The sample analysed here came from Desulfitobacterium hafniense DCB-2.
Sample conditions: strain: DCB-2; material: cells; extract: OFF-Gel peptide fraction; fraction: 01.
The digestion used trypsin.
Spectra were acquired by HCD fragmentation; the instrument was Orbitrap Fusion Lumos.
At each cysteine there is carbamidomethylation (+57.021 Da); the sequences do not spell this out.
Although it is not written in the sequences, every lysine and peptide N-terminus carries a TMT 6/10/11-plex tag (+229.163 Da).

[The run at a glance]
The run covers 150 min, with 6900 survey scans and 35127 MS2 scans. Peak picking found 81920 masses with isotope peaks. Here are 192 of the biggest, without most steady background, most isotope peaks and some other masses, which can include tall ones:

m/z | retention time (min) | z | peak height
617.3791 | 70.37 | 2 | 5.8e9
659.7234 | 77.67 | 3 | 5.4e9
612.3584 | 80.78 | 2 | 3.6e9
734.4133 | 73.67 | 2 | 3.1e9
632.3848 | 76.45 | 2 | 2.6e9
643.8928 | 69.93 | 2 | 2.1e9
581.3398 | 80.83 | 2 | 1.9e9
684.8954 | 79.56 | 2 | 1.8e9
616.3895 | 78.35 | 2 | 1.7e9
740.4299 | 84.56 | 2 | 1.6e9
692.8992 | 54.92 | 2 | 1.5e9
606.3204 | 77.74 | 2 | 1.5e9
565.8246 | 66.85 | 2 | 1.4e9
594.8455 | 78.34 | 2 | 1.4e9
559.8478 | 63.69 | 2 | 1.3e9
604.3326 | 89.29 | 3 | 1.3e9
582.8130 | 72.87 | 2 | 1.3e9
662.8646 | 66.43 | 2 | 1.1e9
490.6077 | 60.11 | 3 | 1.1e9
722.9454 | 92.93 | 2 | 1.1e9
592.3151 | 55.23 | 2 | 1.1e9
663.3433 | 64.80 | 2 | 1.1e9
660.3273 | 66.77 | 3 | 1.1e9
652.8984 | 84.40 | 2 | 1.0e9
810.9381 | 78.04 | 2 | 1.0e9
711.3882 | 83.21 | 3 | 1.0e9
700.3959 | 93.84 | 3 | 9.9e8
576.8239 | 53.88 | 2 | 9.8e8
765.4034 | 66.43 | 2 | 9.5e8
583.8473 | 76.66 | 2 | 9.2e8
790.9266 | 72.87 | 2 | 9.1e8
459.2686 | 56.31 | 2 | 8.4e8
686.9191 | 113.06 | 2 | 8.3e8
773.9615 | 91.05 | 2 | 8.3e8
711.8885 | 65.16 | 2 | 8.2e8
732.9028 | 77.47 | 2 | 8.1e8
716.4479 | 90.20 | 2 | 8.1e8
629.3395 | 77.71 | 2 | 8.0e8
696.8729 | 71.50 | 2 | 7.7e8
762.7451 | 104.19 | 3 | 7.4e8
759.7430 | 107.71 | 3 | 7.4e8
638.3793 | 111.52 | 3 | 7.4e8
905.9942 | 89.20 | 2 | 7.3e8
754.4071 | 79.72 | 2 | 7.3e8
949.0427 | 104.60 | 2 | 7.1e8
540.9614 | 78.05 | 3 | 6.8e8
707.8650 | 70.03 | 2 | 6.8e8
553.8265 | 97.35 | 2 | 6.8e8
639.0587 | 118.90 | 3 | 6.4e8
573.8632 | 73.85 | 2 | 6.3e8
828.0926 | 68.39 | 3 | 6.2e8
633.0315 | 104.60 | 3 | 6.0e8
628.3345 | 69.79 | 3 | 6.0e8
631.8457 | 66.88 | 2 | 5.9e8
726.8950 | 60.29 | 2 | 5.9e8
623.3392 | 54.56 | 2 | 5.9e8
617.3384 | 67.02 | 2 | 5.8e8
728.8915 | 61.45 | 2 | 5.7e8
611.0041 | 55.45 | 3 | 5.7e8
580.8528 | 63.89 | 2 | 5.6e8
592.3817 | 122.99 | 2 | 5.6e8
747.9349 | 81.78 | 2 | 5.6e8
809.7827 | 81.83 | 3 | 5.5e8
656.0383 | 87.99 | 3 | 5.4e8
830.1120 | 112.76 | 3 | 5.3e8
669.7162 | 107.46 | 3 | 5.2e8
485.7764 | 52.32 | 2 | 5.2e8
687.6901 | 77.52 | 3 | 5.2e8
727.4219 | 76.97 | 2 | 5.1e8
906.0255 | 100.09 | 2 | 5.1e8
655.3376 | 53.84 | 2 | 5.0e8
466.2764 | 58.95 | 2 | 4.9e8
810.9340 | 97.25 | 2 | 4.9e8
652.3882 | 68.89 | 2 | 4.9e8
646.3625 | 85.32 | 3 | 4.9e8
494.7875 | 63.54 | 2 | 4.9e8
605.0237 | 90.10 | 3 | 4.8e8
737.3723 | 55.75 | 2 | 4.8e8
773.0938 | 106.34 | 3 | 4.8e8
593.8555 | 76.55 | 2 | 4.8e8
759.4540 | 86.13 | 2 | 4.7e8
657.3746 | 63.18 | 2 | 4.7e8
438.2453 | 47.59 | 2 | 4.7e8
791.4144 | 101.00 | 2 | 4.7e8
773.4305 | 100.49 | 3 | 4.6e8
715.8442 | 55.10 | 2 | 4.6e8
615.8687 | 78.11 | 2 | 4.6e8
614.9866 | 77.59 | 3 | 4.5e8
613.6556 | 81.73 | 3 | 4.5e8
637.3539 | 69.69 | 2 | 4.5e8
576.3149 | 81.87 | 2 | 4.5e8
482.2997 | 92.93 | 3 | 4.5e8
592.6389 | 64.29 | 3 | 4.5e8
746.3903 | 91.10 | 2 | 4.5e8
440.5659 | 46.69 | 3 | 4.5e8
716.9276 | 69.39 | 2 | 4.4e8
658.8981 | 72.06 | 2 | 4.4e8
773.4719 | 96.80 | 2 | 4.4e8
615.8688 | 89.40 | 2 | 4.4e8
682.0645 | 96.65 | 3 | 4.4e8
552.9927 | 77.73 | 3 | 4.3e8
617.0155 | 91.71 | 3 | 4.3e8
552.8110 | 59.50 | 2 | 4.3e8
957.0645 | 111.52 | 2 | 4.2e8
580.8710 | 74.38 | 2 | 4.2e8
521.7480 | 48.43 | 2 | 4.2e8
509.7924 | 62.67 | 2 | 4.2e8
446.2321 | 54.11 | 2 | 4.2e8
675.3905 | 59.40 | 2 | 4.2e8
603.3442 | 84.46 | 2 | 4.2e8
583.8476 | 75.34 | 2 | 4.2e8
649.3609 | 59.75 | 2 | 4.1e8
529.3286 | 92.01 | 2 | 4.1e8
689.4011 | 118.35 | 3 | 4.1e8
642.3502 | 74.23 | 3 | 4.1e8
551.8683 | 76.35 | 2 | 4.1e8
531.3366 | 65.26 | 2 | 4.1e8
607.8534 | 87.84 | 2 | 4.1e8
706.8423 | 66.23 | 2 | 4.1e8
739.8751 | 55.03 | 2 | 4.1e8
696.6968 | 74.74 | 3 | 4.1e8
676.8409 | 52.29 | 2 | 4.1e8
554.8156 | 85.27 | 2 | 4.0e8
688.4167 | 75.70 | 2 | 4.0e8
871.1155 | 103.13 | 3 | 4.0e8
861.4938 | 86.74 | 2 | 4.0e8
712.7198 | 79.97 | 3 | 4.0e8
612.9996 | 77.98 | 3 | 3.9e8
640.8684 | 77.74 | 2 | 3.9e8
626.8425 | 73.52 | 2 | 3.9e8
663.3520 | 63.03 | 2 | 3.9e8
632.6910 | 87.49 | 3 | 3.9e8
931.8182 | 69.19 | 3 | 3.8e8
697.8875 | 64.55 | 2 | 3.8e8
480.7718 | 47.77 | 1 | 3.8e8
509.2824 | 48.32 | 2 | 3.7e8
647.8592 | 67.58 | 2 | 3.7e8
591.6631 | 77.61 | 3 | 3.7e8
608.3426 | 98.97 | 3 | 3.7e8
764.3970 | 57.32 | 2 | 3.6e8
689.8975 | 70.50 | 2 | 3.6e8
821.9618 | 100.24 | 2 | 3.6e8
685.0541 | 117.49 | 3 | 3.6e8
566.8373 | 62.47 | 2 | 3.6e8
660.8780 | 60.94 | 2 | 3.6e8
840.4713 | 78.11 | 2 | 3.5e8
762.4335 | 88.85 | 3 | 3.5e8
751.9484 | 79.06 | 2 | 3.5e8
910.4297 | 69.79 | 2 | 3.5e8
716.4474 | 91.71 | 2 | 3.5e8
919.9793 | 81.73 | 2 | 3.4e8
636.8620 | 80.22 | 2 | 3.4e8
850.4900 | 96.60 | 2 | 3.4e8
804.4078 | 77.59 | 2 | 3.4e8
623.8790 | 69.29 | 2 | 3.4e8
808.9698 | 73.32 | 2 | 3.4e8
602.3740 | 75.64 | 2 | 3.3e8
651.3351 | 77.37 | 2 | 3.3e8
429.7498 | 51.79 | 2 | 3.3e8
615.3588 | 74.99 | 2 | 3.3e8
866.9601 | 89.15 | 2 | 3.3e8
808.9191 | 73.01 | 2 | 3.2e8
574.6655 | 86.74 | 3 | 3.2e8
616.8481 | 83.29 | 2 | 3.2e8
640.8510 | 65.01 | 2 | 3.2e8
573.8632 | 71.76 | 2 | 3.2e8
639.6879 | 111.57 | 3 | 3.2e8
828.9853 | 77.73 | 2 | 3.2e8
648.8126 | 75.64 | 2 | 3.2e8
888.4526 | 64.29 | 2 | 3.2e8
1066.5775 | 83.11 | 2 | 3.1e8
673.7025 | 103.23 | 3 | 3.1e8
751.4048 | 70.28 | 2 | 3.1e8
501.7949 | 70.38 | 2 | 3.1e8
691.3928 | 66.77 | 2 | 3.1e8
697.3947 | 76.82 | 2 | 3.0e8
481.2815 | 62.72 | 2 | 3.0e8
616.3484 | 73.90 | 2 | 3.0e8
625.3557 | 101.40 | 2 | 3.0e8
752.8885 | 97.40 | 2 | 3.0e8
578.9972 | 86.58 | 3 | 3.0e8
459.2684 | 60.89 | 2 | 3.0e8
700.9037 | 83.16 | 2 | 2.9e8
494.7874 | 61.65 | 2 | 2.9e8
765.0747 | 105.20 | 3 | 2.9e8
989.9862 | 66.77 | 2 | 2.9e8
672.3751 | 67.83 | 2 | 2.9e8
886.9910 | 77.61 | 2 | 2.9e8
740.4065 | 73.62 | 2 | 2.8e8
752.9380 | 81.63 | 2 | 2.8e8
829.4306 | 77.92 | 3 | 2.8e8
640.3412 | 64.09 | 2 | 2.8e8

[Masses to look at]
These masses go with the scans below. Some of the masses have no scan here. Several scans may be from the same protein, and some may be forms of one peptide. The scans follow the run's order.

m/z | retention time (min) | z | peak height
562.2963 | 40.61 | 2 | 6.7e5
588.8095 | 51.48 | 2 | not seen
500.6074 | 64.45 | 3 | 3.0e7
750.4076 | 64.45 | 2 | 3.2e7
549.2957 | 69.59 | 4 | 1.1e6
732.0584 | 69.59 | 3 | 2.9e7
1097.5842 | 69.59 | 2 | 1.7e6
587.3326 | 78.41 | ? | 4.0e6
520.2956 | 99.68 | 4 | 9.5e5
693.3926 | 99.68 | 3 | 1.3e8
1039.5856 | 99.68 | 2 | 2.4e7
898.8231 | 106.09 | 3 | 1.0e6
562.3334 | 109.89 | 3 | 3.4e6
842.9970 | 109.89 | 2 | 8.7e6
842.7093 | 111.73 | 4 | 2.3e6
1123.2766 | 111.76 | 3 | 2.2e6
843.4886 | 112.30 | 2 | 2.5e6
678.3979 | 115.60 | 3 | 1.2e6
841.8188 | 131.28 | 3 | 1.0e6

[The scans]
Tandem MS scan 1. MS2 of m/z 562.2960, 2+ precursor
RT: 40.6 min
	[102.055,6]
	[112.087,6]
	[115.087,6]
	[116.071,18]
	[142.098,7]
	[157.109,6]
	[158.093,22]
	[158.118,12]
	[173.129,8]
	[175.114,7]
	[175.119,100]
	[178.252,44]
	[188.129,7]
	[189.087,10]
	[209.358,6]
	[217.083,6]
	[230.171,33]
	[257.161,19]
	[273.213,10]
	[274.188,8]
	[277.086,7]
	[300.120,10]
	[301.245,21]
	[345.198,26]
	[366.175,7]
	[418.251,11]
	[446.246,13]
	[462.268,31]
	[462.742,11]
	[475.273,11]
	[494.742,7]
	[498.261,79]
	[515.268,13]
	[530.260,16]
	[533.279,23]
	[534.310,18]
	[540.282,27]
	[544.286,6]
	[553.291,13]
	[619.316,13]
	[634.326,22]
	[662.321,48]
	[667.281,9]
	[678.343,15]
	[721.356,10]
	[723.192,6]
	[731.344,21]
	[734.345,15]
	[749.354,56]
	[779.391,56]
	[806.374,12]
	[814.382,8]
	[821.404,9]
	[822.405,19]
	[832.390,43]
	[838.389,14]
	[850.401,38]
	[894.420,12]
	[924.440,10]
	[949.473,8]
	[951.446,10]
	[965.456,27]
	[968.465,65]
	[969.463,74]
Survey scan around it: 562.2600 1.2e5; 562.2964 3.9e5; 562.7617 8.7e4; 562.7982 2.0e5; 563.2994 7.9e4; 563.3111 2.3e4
Peaks accounted for: 102.055 (imm E), 112.087 (imm R-17), 157.109 (y1-18), 158.093 (y1-17), 175.119 (y1), 189.087 (int TS), 217.083 (int SE), 230.171 (intact tag), 257.161 (y2-17), 274.188 (y2), 345.198 (b1), 418.251 (a2), 446.246 (b2), 462.268 (y4), 515.268 (b3-18), 533.279 (b3), 553.291 (precursor-18^2), 634.326 (a4), 662.321 (b4), 678.343 (y6), 721.356 (a5), 731.344 (b5-18), 749.354 (b5), 779.391 (y7), 822.405 (a6), 832.390 (b6-18), 850.401 (b6), 949.473 (b7)
Proposed sequence: DTSESTVR [very strong, 99%]

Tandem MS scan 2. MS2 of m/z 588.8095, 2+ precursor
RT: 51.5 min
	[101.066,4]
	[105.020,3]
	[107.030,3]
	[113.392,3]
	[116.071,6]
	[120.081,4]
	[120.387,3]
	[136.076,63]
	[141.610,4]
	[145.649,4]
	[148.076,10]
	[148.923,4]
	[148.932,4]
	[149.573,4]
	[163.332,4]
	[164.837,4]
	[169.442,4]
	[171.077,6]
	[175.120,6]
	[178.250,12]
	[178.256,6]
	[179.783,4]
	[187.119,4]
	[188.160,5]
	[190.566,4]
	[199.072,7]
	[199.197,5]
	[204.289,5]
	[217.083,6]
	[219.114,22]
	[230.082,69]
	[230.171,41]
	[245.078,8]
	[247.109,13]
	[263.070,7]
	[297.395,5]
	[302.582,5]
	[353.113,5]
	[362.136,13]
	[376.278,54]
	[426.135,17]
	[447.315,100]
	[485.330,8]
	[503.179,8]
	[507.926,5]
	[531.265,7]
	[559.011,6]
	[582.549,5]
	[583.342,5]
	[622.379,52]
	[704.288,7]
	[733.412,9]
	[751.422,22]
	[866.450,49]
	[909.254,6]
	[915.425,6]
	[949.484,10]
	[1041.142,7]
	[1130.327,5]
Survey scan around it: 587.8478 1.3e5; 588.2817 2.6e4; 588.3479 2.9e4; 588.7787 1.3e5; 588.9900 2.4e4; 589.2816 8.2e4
Peaks accounted for: no ion series assigned
Proposed sequence: no reliable match

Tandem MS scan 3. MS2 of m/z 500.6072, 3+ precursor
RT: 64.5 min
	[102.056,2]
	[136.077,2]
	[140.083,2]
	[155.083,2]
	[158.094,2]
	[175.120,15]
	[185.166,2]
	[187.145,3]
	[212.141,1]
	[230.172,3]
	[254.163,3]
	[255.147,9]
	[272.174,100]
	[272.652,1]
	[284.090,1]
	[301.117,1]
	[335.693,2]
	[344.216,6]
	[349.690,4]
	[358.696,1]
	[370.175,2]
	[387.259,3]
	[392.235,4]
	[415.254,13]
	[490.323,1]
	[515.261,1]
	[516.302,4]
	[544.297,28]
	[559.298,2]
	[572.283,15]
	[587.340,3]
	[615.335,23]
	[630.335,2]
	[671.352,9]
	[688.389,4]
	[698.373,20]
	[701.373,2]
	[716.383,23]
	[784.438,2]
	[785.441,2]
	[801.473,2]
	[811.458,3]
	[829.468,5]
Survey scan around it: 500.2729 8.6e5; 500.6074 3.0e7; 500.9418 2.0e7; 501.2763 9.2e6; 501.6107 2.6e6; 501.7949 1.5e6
Peaks accounted for: 102.056 (imm E), 158.094 (y1-17), 175.120 (y1), 230.172 (intact tag), 254.163 (y2-18), 255.147 (y2-17), 272.174 (y2), 301.117 (int GQD), 344.216 (b1), 370.175 (y3-17), 387.259 (a2), 415.254 (b2), 515.261 (y4), 516.302 (a3), 544.297 (b3), 572.283 (y5), 587.340 (a4), 615.335 (b4), 671.352 (y6), 688.389 (a5), 698.373 (b5-18), 716.383 (b5), 784.438 (y7), 785.441 (y7 isotope), 801.473 (a6), 811.458 (b6-18), 829.468 (b6)
Proposed sequence: NAEATLVGQDPR [very strong, 99%]

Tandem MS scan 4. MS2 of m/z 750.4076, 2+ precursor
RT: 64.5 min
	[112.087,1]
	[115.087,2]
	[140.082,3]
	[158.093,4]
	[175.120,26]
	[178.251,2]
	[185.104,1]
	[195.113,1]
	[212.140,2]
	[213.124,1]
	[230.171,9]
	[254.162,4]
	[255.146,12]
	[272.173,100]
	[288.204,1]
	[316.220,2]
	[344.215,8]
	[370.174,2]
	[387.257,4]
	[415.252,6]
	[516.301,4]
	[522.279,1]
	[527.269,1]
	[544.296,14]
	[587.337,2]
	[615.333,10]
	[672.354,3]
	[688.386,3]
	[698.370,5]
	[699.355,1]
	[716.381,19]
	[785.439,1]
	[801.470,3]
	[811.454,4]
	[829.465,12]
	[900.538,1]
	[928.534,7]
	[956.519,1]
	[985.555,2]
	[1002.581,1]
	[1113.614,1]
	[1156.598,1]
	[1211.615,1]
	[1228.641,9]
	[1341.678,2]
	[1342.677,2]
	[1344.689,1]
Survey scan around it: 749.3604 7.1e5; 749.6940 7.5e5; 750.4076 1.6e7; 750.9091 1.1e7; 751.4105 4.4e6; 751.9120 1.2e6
Same neutral mass as scan 3, in a different charge state and at about the same time. Shared peaks include that scan's b1, b2, b3, b4, b5, b6, y1 and y2.
Peaks accounted for: 112.087 (imm R-17), 158.093 (y1-17), 175.120 (y1), 230.171 (intact tag), 254.162 (y2-18), 255.146 (y2-17), 272.173 (y2), 316.220 (a1), 344.215 (b1), 370.174 (y3-17), 387.257 (a2), 415.252 (b2), 516.301 (a3), 527.269 (b3-17), 544.296 (b3), 587.337 (a4), 615.333 (b4), 688.386 (a5), 698.370 (b5-18), 699.355 (b5-17), 716.381 (b5), 801.470 (a6), 811.454 (b6-18), 829.465 (b6), 900.538 (a7), 928.534 (b7), 956.519 (y9), 985.555 (b8), 1113.614 (b9), 1156.598 (y11), 1211.615 (b10-17), 1228.641 (b10)
Proposed sequence: NAEATLVGQDPR [very strong, 99%]

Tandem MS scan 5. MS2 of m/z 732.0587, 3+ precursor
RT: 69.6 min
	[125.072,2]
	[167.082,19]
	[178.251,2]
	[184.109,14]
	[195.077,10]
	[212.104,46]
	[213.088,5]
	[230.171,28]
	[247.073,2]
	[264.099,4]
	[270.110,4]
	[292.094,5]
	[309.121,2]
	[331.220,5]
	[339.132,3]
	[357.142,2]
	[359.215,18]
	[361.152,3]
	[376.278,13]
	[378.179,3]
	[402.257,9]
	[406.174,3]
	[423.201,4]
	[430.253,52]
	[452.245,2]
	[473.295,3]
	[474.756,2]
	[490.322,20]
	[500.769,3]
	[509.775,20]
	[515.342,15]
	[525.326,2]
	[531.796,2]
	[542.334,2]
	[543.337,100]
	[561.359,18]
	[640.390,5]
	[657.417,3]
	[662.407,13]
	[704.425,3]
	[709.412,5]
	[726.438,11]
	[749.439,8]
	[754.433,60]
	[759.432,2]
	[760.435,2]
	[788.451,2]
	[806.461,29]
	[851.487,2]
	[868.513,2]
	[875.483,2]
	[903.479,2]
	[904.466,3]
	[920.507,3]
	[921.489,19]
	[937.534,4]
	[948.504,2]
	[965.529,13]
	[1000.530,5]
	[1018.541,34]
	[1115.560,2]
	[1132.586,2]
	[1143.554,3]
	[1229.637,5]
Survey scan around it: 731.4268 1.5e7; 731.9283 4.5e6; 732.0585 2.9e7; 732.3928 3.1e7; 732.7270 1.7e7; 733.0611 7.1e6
Peaks accounted for: 184.109 (int PN-28), 212.104 (int PN), 213.088 (int PN(deam)), 230.171 (intact tag), 270.110 (int PN(deam)G), 331.220 (a1), 357.142 (int PN(deam)GS), 359.215 (b1), 376.278 (y1), 402.257 (a2), 423.201 (int PNPN), 430.253 (b2), 452.245 (y7-18^2), 473.295 (y2-17), 490.322 (y2), 500.769 (y8-18^2), 509.775 (y8^2), 515.342 (a3), 525.326 (b3-18), 543.337 (b3), 561.359 (y3), 640.390 (b4), 662.407 (y4), 726.438 (a5), 749.439 (y5), 754.433 (b5), 788.451 (y6-18), 806.461 (y6), 851.487 (b6), 903.479 (y7-18), 904.466 (y7-17), 921.489 (y7), 937.534 (a7), 948.504 (b7-17), 965.529 (b7), 1000.530 (y8-18), 1018.541 (y8), 1115.560 (y9-17), 1132.586 (y9), 1229.637 (y10)
Proposed sequence: EALPNPNPNPN(deam)GSTANK [very strong, 99%]

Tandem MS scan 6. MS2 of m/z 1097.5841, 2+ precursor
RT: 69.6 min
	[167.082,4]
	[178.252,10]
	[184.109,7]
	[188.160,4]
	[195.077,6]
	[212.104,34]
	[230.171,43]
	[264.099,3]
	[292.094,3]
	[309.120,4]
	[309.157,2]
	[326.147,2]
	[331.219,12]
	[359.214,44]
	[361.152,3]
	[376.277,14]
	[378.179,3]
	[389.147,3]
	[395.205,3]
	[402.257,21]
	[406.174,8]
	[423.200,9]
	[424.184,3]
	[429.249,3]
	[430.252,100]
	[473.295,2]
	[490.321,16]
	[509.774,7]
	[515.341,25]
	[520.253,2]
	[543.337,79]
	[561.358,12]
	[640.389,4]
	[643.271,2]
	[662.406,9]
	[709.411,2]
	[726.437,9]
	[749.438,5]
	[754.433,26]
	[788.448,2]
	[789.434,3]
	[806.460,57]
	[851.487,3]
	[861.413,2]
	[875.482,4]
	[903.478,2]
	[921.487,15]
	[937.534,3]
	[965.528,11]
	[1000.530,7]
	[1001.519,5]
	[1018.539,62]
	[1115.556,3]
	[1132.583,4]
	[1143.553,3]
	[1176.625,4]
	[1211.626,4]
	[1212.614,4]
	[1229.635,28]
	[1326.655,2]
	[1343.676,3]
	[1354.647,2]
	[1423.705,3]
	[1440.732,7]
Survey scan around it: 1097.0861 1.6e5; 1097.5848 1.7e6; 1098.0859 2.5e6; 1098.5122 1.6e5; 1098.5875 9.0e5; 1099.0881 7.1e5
Same neutral mass as scan 5, in a different charge state and at about the same time. The peaks in common include that scan's y4, y5, y6, y7, y8, y8^2, y9 and y10.
Peaks accounted for: 184.109 (int PN-28), 212.104 (int PN), 230.171 (intact tag), 309.157 (int PNP), 326.147 (int NPN), 331.219 (a1), 359.214 (b1), 376.277 (y1), 402.257 (a2), 423.200 (int PNPN), 424.184 (int PNPN(deam)), 430.252 (b2), 473.295 (y2-17), 490.321 (y2), 509.774 (y8^2), 515.341 (a3), 520.253 (int PNPNP), 543.337 (b3), 561.358 (y3), 640.389 (b4), 662.406 (y4), 726.437 (a5), 749.438 (y5), 754.433 (b5), 788.448 (y6-18), 789.434 (y6-17), 806.460 (y6), 851.487 (b6), 903.478 (y7-18), 921.487 (y7), 937.534 (a7), 965.528 (b7), 1000.530 (y8-18), 1001.519 (y8-17), 1018.539 (y8), 1115.556 (y9-17), 1132.583 (y9), 1176.625 (b9), 1211.626 (y10-18), 1212.614 (y10-17), 1229.635 (y10), 1326.655 (y11-17), 1343.676 (y11), 1423.705 (y12-17), 1440.732 (y12)
Proposed sequence: EALPNPNPNPN(deam)GSTANK [very strong, 99%]

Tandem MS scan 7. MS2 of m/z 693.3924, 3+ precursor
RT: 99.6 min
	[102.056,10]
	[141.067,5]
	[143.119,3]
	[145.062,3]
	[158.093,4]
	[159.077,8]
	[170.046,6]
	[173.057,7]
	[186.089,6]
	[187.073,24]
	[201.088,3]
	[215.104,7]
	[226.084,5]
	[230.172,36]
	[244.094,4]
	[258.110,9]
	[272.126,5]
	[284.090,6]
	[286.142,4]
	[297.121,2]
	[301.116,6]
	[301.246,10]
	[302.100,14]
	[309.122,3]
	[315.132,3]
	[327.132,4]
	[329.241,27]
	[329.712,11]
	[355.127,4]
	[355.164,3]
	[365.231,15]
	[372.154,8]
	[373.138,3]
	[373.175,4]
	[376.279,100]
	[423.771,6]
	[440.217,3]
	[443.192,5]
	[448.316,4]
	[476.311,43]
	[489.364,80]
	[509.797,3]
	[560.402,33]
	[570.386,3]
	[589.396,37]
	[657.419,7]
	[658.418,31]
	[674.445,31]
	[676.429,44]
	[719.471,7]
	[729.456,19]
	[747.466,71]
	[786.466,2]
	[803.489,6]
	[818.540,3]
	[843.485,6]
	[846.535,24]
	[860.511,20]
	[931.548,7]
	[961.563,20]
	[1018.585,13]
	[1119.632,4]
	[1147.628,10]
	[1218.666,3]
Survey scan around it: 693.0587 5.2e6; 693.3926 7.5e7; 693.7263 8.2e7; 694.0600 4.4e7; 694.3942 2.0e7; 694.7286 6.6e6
Peaks accounted for: 102.056 (imm E), 141.067 (int SA-18), 145.062 (int DG-28), 158.093 (int NA-28), 159.077 (int SA), 173.057 (int DG), 186.089 (int NA), 187.073 (int GE), 201.088 (int EA), 215.104 (int VD), 226.084 (int EN-18), 230.172 (intact tag), 244.094 (int EN), 258.110 (int GEA), 272.126 (int VDG), 284.090 (int DGE-18), 286.142 (int AVD), 297.121 (int ENA-18), 301.116 (int GEN), 301.246 (a1), 302.100 (int DGE), 315.132 (int ENA), 329.241 (b1), 372.154 (int AGEN), 373.138 (int DGEA), 373.175 (int SAVD), 376.279 (y1), 448.316 (a2), 476.311 (b2), 489.364 (y2), 560.402 (y3), 589.396 (b3), 657.419 (y4-17), 658.418 (b4-18), 674.445 (y4), 676.429 (b4), 719.471 (a5), 729.456 (b5-18), 747.466 (b5), 786.466 (y5-17), 803.489 (y5), 818.540 (a6), 843.485 (y6-17), 846.535 (b6), 860.511 (y6), 931.548 (y7), 961.563 (b7), 1018.585 (b8), 1119.632 (a9), 1147.628 (b9), 1218.666 (b10)
Proposed sequence: VFISAVDGEAGENALK [very strong, 99%]

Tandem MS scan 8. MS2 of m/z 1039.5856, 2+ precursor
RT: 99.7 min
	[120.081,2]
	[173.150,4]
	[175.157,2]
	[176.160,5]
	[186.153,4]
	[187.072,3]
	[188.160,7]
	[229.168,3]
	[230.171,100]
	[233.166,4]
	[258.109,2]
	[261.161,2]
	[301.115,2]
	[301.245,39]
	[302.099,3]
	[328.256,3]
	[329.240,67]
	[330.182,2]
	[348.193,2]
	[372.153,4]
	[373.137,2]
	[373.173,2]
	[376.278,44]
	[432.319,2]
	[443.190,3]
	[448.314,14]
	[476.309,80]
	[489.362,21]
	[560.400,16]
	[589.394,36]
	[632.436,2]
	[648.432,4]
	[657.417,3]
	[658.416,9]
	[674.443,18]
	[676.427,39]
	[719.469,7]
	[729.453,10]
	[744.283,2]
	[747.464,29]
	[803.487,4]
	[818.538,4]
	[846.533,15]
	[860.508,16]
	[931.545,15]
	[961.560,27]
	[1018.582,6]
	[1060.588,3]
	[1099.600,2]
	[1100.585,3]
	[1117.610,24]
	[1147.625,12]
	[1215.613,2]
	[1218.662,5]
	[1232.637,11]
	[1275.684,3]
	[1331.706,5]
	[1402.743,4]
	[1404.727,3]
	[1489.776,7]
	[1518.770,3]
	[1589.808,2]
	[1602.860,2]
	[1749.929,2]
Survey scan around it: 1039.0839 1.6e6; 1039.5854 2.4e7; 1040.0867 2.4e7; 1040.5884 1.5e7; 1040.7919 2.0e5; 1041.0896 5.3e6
The same neutral mass as scan 7, in a different charge state and at about the same time. The peaks in common include that scan's b10, y1, y2, y3, y4, y5, y6 and y7.
Peaks accounted for: 120.081 (imm F), 187.072 (int GE), 230.171 (intact tag), 233.166 (int FI-28), 258.109 (int GEA), 261.161 (int FI), 301.115 (int GEN), 301.245 (a1), 302.099 (int DGE), 329.240 (b1), 330.182 (int FIS-18), 348.193 (int FIS), 372.153 (int AGEN), 373.137 (int DGEA), 373.173 (int SAVD), 376.278 (y1), 448.314 (a2), 476.309 (b2), 489.362 (y2), 560.400 (y3), 589.394 (b3), 648.432 (a4), 657.417 (y4-17), 658.416 (b4-18), 674.443 (y4), 676.427 (b4), 719.469 (a5), 729.453 (b5-18), 747.464 (b5), 803.487 (y5), 818.538 (a6), 846.533 (b6), 860.508 (y6), 931.545 (y7), 961.560 (b7), 1018.582 (b8), 1060.588 (y8), 1099.600 (y9-18), 1100.585 (y9-17), 1117.610 (y9), 1147.625 (b9), 1215.613 (y10-17), 1218.662 (b10), 1232.637 (y10), 1275.684 (b11), 1331.706 (y11), 1402.743 (y12), 1404.727 (b12), 1489.776 (y13), 1518.770 (b13), 1589.808 (b14), 1602.860 (y14), 1749.929 (y15)
Proposed sequence: VFISAVDGEAGENALK [very strong, 99%]

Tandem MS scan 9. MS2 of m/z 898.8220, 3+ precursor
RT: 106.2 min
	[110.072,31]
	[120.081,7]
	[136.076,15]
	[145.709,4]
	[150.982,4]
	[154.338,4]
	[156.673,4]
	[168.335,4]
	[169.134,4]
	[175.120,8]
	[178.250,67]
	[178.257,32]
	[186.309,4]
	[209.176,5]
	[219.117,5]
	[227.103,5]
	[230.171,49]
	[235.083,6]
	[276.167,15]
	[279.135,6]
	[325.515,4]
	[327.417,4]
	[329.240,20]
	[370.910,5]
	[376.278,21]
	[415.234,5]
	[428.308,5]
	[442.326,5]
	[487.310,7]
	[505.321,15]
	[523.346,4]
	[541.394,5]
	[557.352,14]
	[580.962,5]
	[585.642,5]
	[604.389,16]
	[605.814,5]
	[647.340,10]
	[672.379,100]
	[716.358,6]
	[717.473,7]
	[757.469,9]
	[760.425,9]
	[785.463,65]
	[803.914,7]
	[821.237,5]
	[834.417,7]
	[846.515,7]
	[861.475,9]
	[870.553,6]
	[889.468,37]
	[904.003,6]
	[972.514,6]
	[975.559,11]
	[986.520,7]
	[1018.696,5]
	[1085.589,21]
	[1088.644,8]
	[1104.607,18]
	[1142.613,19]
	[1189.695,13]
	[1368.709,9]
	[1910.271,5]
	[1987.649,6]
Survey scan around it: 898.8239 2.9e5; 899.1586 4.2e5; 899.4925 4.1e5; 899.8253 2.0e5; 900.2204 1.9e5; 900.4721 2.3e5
Peaks accounted for: 110.072 (imm H), 230.171 (intact tag), 329.240 (b1), 376.278 (y1), 487.310 (b3), 505.321 (y2), 604.389 (y3), 647.340 (b4), 717.473 (y4), 760.425 (b5), 803.914 (b13^2), 846.515 (y5), 861.475 (a6), 889.468 (b6), 975.559 (y6), 986.520 (b7), 1085.589 (b8), 1088.644 (y7), 1142.613 (b9), 1189.695 (y8), 1368.709 (b11)
Proposed sequence: VGTCLEPVGPEHTLEELVEK [very strong, 99%]

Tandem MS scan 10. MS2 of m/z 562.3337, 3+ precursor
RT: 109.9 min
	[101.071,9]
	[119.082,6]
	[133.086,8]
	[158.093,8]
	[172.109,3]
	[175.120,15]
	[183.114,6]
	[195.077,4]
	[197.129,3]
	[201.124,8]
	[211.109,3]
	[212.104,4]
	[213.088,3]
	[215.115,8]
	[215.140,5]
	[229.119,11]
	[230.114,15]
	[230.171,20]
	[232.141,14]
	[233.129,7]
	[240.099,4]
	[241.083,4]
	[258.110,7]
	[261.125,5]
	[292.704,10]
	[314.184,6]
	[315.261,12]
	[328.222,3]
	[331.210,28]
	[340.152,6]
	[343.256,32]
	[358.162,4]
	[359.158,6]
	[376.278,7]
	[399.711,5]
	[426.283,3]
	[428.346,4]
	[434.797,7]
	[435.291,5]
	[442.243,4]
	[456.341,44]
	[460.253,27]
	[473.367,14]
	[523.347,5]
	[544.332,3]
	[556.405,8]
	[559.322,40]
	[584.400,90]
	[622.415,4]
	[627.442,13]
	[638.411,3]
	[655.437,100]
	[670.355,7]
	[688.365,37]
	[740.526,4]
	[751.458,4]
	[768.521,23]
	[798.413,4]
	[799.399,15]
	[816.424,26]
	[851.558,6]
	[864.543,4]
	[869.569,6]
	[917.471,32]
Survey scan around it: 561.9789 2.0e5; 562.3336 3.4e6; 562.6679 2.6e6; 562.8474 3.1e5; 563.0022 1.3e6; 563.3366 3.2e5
Peaks accounted for: 101.071 (imm Q), 158.093 (y1-17), 175.120 (y1), 197.129 (int LT-18), 201.124 (int EV-28), 211.109 (int EV-18), 212.104 (int TQ-18), 215.115 (y2-17), 215.140 (int LT), 229.119 (int EV), 230.114 (int TQ), 230.171 (intact tag), 232.141 (y2), 240.099 (int QE-18), 258.110 (int QE), 314.184 (y3-17), 315.261 (a1), 331.210 (y3), 340.152 (int EVE-18), 343.256 (b1), 358.162 (int EVE), 359.158 (int TQE), 399.711 (y7-18^2), 428.346 (a2), 442.243 (y4-18), 456.341 (b2), 460.253 (y4), 556.405 (a3), 559.322 (y5), 584.400 (b3), 627.442 (a4), 638.411 (b4-17), 655.437 (b4), 670.355 (y6-18), 688.365 (y6), 740.526 (a5), 768.521 (b5), 798.413 (y7-18), 799.399 (y7-17), 816.424 (y7), 851.558 (b6-18), 869.569 (b6), 917.471 (y8)
Proposed sequence: IIQALTQEVEVGR [very strong, 99%]

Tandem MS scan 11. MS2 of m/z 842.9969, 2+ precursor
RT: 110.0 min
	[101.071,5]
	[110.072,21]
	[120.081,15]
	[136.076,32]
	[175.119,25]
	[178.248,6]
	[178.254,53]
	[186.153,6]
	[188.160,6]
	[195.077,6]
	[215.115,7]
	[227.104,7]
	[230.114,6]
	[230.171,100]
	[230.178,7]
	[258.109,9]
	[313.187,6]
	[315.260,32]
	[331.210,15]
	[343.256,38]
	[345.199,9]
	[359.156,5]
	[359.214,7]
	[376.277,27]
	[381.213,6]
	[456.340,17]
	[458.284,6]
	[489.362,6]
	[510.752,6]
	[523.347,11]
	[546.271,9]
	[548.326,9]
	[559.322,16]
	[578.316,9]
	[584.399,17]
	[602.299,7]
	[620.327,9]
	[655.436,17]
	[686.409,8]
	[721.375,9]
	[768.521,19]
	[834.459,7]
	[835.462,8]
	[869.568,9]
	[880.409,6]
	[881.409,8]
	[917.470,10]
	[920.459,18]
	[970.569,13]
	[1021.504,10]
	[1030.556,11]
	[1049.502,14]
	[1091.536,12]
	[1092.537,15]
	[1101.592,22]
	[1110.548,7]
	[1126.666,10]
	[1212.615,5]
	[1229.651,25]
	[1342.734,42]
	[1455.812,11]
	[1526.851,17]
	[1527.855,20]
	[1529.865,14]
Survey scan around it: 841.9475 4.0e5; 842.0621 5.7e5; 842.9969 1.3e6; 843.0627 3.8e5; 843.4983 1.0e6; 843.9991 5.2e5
Same neutral mass as scan 10, at another charge and at about the same time. Recurring here: scan 10's b3, b4, b5, b6, y1, y3, y5 and y8.
Peaks accounted for: 101.071 (imm Q), 175.119 (y1), 215.115 (y2-17), 230.171 (intact tag), 313.187 (int IQA), 315.260 (a1), 331.210 (y3), 343.256 (b1), 359.156 (int TQE), 456.340 (b2), 559.322 (y5), 584.399 (b3), 655.436 (b4), 768.521 (b5), 869.568 (b6), 917.470 (y8), 1030.556 (y9), 1101.592 (y10), 1126.666 (b8), 1212.615 (y11-17), 1229.651 (y11), 1342.734 (y12)
Proposed sequence: IIQALTQEVEVGR [very strong, 99%]

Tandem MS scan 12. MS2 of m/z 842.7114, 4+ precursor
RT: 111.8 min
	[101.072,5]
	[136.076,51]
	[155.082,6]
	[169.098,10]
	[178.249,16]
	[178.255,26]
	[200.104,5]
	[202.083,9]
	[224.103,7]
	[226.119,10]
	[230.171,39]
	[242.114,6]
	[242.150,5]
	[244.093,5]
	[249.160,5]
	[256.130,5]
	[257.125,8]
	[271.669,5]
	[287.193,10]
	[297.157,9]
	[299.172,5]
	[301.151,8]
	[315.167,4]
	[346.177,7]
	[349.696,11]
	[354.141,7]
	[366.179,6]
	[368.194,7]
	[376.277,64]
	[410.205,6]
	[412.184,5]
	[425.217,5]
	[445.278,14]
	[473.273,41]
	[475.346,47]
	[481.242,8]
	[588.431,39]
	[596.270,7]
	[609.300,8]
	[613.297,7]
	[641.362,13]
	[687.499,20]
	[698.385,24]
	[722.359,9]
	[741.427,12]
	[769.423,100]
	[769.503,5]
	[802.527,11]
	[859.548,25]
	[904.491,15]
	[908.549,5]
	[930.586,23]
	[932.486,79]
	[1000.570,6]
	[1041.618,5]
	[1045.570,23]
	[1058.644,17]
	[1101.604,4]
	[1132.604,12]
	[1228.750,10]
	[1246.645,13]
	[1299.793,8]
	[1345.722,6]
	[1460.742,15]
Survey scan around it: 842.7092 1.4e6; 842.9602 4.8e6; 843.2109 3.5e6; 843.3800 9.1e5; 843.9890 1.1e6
Peaks accounted for: 101.072 (imm Q), 136.076 (imm Y), 155.082 (int GP), 169.098 (int PA), 200.104 (int AQ), 202.083 (int SN), 224.103 (int PSG-18), 226.119 (int PAG), 230.171 (intact tag), 242.114 (int PSG), 242.150 (int IQ), 244.093 (int AGD), 257.125 (int QAG), 287.193 (b1), 297.157 (int PAGA), 299.172 (int GIQ), 301.151 (int SNV), 315.167 (int ISN), 368.194 (int PAAQ), 376.277 (y1), 410.205 (int PSGPA), 445.278 (a2), 473.273 (b2), 475.346 (y2), 481.242 (int PSGPAA), 588.431 (y3), 641.362 (b4), 687.499 (y4), 698.385 (b5), 741.427 (y13-17^2), 769.423 (b6), 802.527 (y5), 859.548 (y6), 904.491 (a7), 930.586 (y7), 932.486 (b7), 1041.618 (y8-17), 1045.570 (b8), 1058.644 (y8), 1132.604 (b9), 1228.750 (y10), 1246.645 (b10), 1299.793 (y11), 1345.722 (b11), 1460.742 (b12)
Proposed sequence: GWPAGAYISNVDPSGPAAQAGIQAGDVLVK [very strong, 99%]

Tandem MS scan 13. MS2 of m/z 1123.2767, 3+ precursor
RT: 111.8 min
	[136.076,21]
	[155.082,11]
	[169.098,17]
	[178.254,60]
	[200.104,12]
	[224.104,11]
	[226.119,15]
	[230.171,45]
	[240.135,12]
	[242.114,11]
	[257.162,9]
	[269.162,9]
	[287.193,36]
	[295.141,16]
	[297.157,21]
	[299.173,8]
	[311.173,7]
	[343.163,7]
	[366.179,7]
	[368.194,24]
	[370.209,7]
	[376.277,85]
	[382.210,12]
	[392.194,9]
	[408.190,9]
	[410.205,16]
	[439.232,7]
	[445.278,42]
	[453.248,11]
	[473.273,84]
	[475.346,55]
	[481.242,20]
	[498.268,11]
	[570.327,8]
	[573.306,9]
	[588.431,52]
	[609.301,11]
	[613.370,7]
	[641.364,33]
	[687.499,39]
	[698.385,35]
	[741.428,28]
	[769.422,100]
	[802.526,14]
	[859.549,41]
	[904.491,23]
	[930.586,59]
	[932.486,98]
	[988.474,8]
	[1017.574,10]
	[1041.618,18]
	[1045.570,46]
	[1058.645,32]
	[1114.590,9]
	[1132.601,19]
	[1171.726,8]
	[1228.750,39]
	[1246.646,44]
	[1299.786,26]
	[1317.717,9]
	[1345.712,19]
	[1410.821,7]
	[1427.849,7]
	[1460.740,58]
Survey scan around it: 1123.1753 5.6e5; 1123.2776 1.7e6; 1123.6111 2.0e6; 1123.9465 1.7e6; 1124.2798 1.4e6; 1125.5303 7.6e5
Same neutral mass as scan 12, at another charge and at about the same time. Recurring here: that scan's y3, y4, y5, y6, y7, y8, y10 and y11.
Peaks accounted for: 136.076 (imm Y), 155.082 (int GP), 169.098 (int PA), 200.104 (int AQ), 224.104 (int PSG-18), 226.119 (int PAG), 230.171 (intact tag), 240.135 (int PAA), 242.114 (int PSG), 287.193 (b1), 297.157 (int PAGA), 299.173 (int GIQ), 343.163 (int AGDV), 368.194 (int PAAQ), 370.209 (int QAGI), 376.277 (y1), 410.205 (int PSGPA), 439.232 (int PAAQA), 445.278 (a2), 473.273 (b2), 475.346 (y2), 481.242 (int PSGPAA), 570.327 (b3), 573.306 (int PAGAYI), 588.431 (y3), 613.370 (a4), 641.364 (b4), 687.499 (y4), 698.385 (b5), 741.428 (y13-17^2), 769.422 (b6), 802.526 (y5), 859.549 (y6), 904.491 (a7), 930.586 (y7), 932.486 (b7), 1017.574 (a8), 1041.618 (y8-17), 1045.570 (b8), 1058.645 (y8), 1114.590 (b9-18), 1132.601 (b9), 1171.726 (y9), 1228.750 (y10), 1246.646 (b10), 1299.786 (y11), 1317.717 (a11), 1345.712 (b11), 1410.821 (y12-17), 1427.849 (y12), 1460.740 (b12)
Proposed sequence: GWPAGAYISNVDPSGPAAQAGIQAGDVLVK [very strong, 99%]

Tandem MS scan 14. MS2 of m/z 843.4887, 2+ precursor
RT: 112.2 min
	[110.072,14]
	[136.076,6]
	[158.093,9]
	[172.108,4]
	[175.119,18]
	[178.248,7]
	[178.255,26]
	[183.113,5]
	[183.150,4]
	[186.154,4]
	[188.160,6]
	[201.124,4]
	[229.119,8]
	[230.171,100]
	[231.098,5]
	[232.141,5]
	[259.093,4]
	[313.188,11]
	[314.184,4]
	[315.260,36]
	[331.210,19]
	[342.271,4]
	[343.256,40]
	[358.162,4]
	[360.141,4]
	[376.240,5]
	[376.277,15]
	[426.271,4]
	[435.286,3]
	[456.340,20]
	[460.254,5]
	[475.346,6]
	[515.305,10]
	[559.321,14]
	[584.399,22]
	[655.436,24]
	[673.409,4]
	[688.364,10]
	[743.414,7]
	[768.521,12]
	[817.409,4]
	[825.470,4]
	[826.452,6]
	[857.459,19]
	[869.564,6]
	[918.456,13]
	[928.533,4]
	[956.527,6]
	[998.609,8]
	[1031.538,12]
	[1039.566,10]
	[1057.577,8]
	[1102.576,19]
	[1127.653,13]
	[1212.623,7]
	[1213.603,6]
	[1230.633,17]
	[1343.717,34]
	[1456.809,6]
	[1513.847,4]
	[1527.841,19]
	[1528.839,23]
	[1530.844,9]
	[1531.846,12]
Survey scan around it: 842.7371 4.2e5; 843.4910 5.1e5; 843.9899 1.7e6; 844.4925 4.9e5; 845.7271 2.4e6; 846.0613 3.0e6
Compared with scan 10, the neutral mass is about 0.98 Da heavier. Shared peaks include scan 10's b5, b6, y1, y2, y3, y4, y5 and y6. Moved by the same mass: scan 10's y7 to 817.409, y8 to 918.456.
Peaks accounted for: 158.093 (y1-17), 175.119 (y1), 201.124 (int EV-28), 229.119 (int EV), 230.171 (intact tag), 231.098 (int TQ(deam)), 232.141 (y2), 259.093 (int Q(deam)E), 313.188 (int IQA), 314.184 (y3-17), 315.260 (a1), 331.210 (y3), 343.256 (b1), 358.162 (int Q(deam)EV), 360.141 (int TQ(deam)E), 426.271 (int IQAL), 456.340 (b2), 460.254 (y4), 559.321 (y5), 584.399 (b3), 655.436 (b4), 688.364 (y6), 768.521 (b5), 817.409 (y7), 869.564 (b6), 918.456 (y8), 998.609 (b7), 1031.538 (y9), 1102.576 (y10), 1127.653 (b8), 1212.623 (y11-18), 1213.603 (y11-17), 1230.633 (y11), 1343.717 (y12)
Proposed sequence: IIQALTQ(deam)EVEVGR [very strong, 99%]

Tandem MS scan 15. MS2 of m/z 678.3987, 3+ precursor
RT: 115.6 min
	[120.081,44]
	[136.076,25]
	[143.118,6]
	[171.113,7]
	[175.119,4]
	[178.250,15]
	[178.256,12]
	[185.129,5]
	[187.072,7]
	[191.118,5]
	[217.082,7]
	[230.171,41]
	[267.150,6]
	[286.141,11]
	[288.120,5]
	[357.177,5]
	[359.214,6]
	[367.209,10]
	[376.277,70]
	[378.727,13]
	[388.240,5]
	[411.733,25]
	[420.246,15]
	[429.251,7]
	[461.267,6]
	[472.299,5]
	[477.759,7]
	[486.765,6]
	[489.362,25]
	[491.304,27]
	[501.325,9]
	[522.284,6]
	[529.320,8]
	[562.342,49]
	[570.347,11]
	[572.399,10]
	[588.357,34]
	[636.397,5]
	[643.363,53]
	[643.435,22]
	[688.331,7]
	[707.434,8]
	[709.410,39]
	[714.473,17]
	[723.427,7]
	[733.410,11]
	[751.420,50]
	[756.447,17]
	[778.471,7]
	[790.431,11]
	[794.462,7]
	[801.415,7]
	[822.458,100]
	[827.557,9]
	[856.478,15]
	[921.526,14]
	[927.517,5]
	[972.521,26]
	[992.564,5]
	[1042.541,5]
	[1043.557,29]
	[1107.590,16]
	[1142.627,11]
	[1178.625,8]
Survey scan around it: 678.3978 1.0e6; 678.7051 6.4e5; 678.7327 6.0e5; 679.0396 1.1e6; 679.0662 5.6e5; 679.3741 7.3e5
Peaks accounted for: 230.171 (intact tag), 286.141 (int DAV), 288.120 (int TDA), 359.214 (b1), 376.277 (y1), 472.299 (b2), 489.362 (y2), 501.325 (a3), 529.320 (b3), 572.399 (y3-64), 636.397 (y3), 643.363 (b4), 643.435 (y4-64), 707.434 (y4), 714.473 (y5-64), 756.447 (b5), 778.471 (y5), 827.557 (y6-64), 972.521 (b7), 1043.557 (b8), 1142.627 (b9)
Proposed sequence: ELGNITDAVLAAM(ox)LK [very strong, 99%]

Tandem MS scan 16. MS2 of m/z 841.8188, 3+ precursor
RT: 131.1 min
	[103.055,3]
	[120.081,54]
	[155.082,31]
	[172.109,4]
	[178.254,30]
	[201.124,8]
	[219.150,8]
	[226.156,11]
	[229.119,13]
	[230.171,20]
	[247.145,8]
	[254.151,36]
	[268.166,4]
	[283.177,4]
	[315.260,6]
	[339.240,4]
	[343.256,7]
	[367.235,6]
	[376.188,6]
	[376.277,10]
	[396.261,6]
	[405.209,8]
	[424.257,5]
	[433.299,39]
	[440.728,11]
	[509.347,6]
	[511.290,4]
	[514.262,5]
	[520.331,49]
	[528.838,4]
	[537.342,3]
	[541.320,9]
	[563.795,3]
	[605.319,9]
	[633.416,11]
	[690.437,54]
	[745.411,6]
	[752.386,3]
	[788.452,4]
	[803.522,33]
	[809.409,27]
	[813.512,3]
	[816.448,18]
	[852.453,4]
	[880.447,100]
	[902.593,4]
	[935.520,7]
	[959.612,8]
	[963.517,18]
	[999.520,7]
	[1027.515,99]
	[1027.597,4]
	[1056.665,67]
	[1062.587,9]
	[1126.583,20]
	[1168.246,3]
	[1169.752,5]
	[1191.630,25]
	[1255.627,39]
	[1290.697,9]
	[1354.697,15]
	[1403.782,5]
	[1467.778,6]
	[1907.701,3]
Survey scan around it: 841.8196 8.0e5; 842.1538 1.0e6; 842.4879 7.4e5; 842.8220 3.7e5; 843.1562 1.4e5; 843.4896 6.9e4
Peaks accounted for: 120.081 (imm F), 155.082 (int PG), 201.124 (int LS), 219.150 (int FV-28), 229.119 (int VE), 230.171 (intact tag), 247.145 (int FV), 254.151 (int PGV), 268.166 (int IPG), 315.260 (a1), 343.256 (b1), 367.235 (int VIPG), 376.188 (int FVE), 376.277 (y1), 424.257 (int PGVLG), 433.299 (y2), 520.331 (y3), 528.838 (y9^2), 537.342 (int PGVLGL), 541.320 (b3-64), 605.319 (b3), 633.416 (y4), 690.437 (y5), 745.411 (b5-64), 752.386 (b4), 803.522 (y6), 809.409 (b5), 816.448 (b6-64), 852.453 (a6), 880.447 (b6), 902.593 (y7), 959.612 (y8), 963.517 (b7-64), 999.520 (a7), 1027.515 (b7), 1056.665 (y9), 1062.587 (b8-64), 1126.583 (b8), 1169.752 (y10), 1191.630 (b9-64), 1255.627 (b9), 1290.697 (b10-64), 1354.697 (b10), 1403.782 (b11-64), 1467.778 (b11)
Proposed sequence: IM(ox)DFGAFVEVIPGVLGLSGK [very strong, 99%]

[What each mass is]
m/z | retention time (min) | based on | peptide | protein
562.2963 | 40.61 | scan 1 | DTSESTVR | Radical SAM domain protein (B8FR51)
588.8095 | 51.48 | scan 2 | unknown | -
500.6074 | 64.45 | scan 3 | NAEATLVGQDPR | 2-alkenal reductase (B8G0H3)
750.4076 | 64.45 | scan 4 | NAEATLVGQDPR | 2-alkenal reductase (B8G0H3)
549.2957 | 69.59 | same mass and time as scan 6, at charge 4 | EALPNPNPNPN(deam)GSTANK | pnp
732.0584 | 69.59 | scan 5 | EALPNPNPNPN(deam)GSTANK | pnp
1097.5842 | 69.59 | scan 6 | EALPNPNPNPN(deam)GSTANK | pnp
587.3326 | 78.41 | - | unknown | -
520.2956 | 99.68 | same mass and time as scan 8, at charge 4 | VFISAVDGEAGENALK | pnp
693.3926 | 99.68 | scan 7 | VFISAVDGEAGENALK | pnp
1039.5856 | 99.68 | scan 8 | VFISAVDGEAGENALK | pnp
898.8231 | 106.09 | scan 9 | VGTCLEPVGPEHTLEELVEK | Radical SAM domain protein (B8FR51)
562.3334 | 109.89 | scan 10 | IIQALTQEVEVGR | pnp
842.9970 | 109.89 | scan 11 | IIQALTQEVEVGR | pnp
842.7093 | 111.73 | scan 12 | GWPAGAYISNVDPSGPAAQAGIQAGDVLVK | 2-alkenal reductase (B8G0H3)
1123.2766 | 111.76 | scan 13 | GWPAGAYISNVDPSGPAAQAGIQAGDVLVK | 2-alkenal reductase (B8G0H3)
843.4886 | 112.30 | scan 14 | IIQALTQ(deam)EVEVGR | pnp
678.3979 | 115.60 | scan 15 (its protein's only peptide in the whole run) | ELGNITDAVLAAM(ox)LK | Transcriptional regulator, HxlR family (B8FUT9) (rests on one peptide)
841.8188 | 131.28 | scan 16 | IM(ox)DFGAFVEVIPGVLGLSGK | pnp

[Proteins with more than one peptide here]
- Scans 1 and 9: 2 peptides of Radical SAM domain protein (Dhaf_1926, B8FR51). These scans cover residues 197-216 and 297-304 of its 334 residues.
- Scans 3, 4, 12 and 13: 2 peptides of 2-alkenal reductase (Dhaf_4915, B8G0H3). These scans cover residues 147-158 and 308-337 of its 385 residues.
- Scans 5, 6, 7, 8, 10, 11, 14 and 16: 4 peptides of Polyribonucleotide nucleotidyltransferase (pnp, B8FR00). These scans cover residues 600-628, 637-656 and 702-718 of its 723 residues.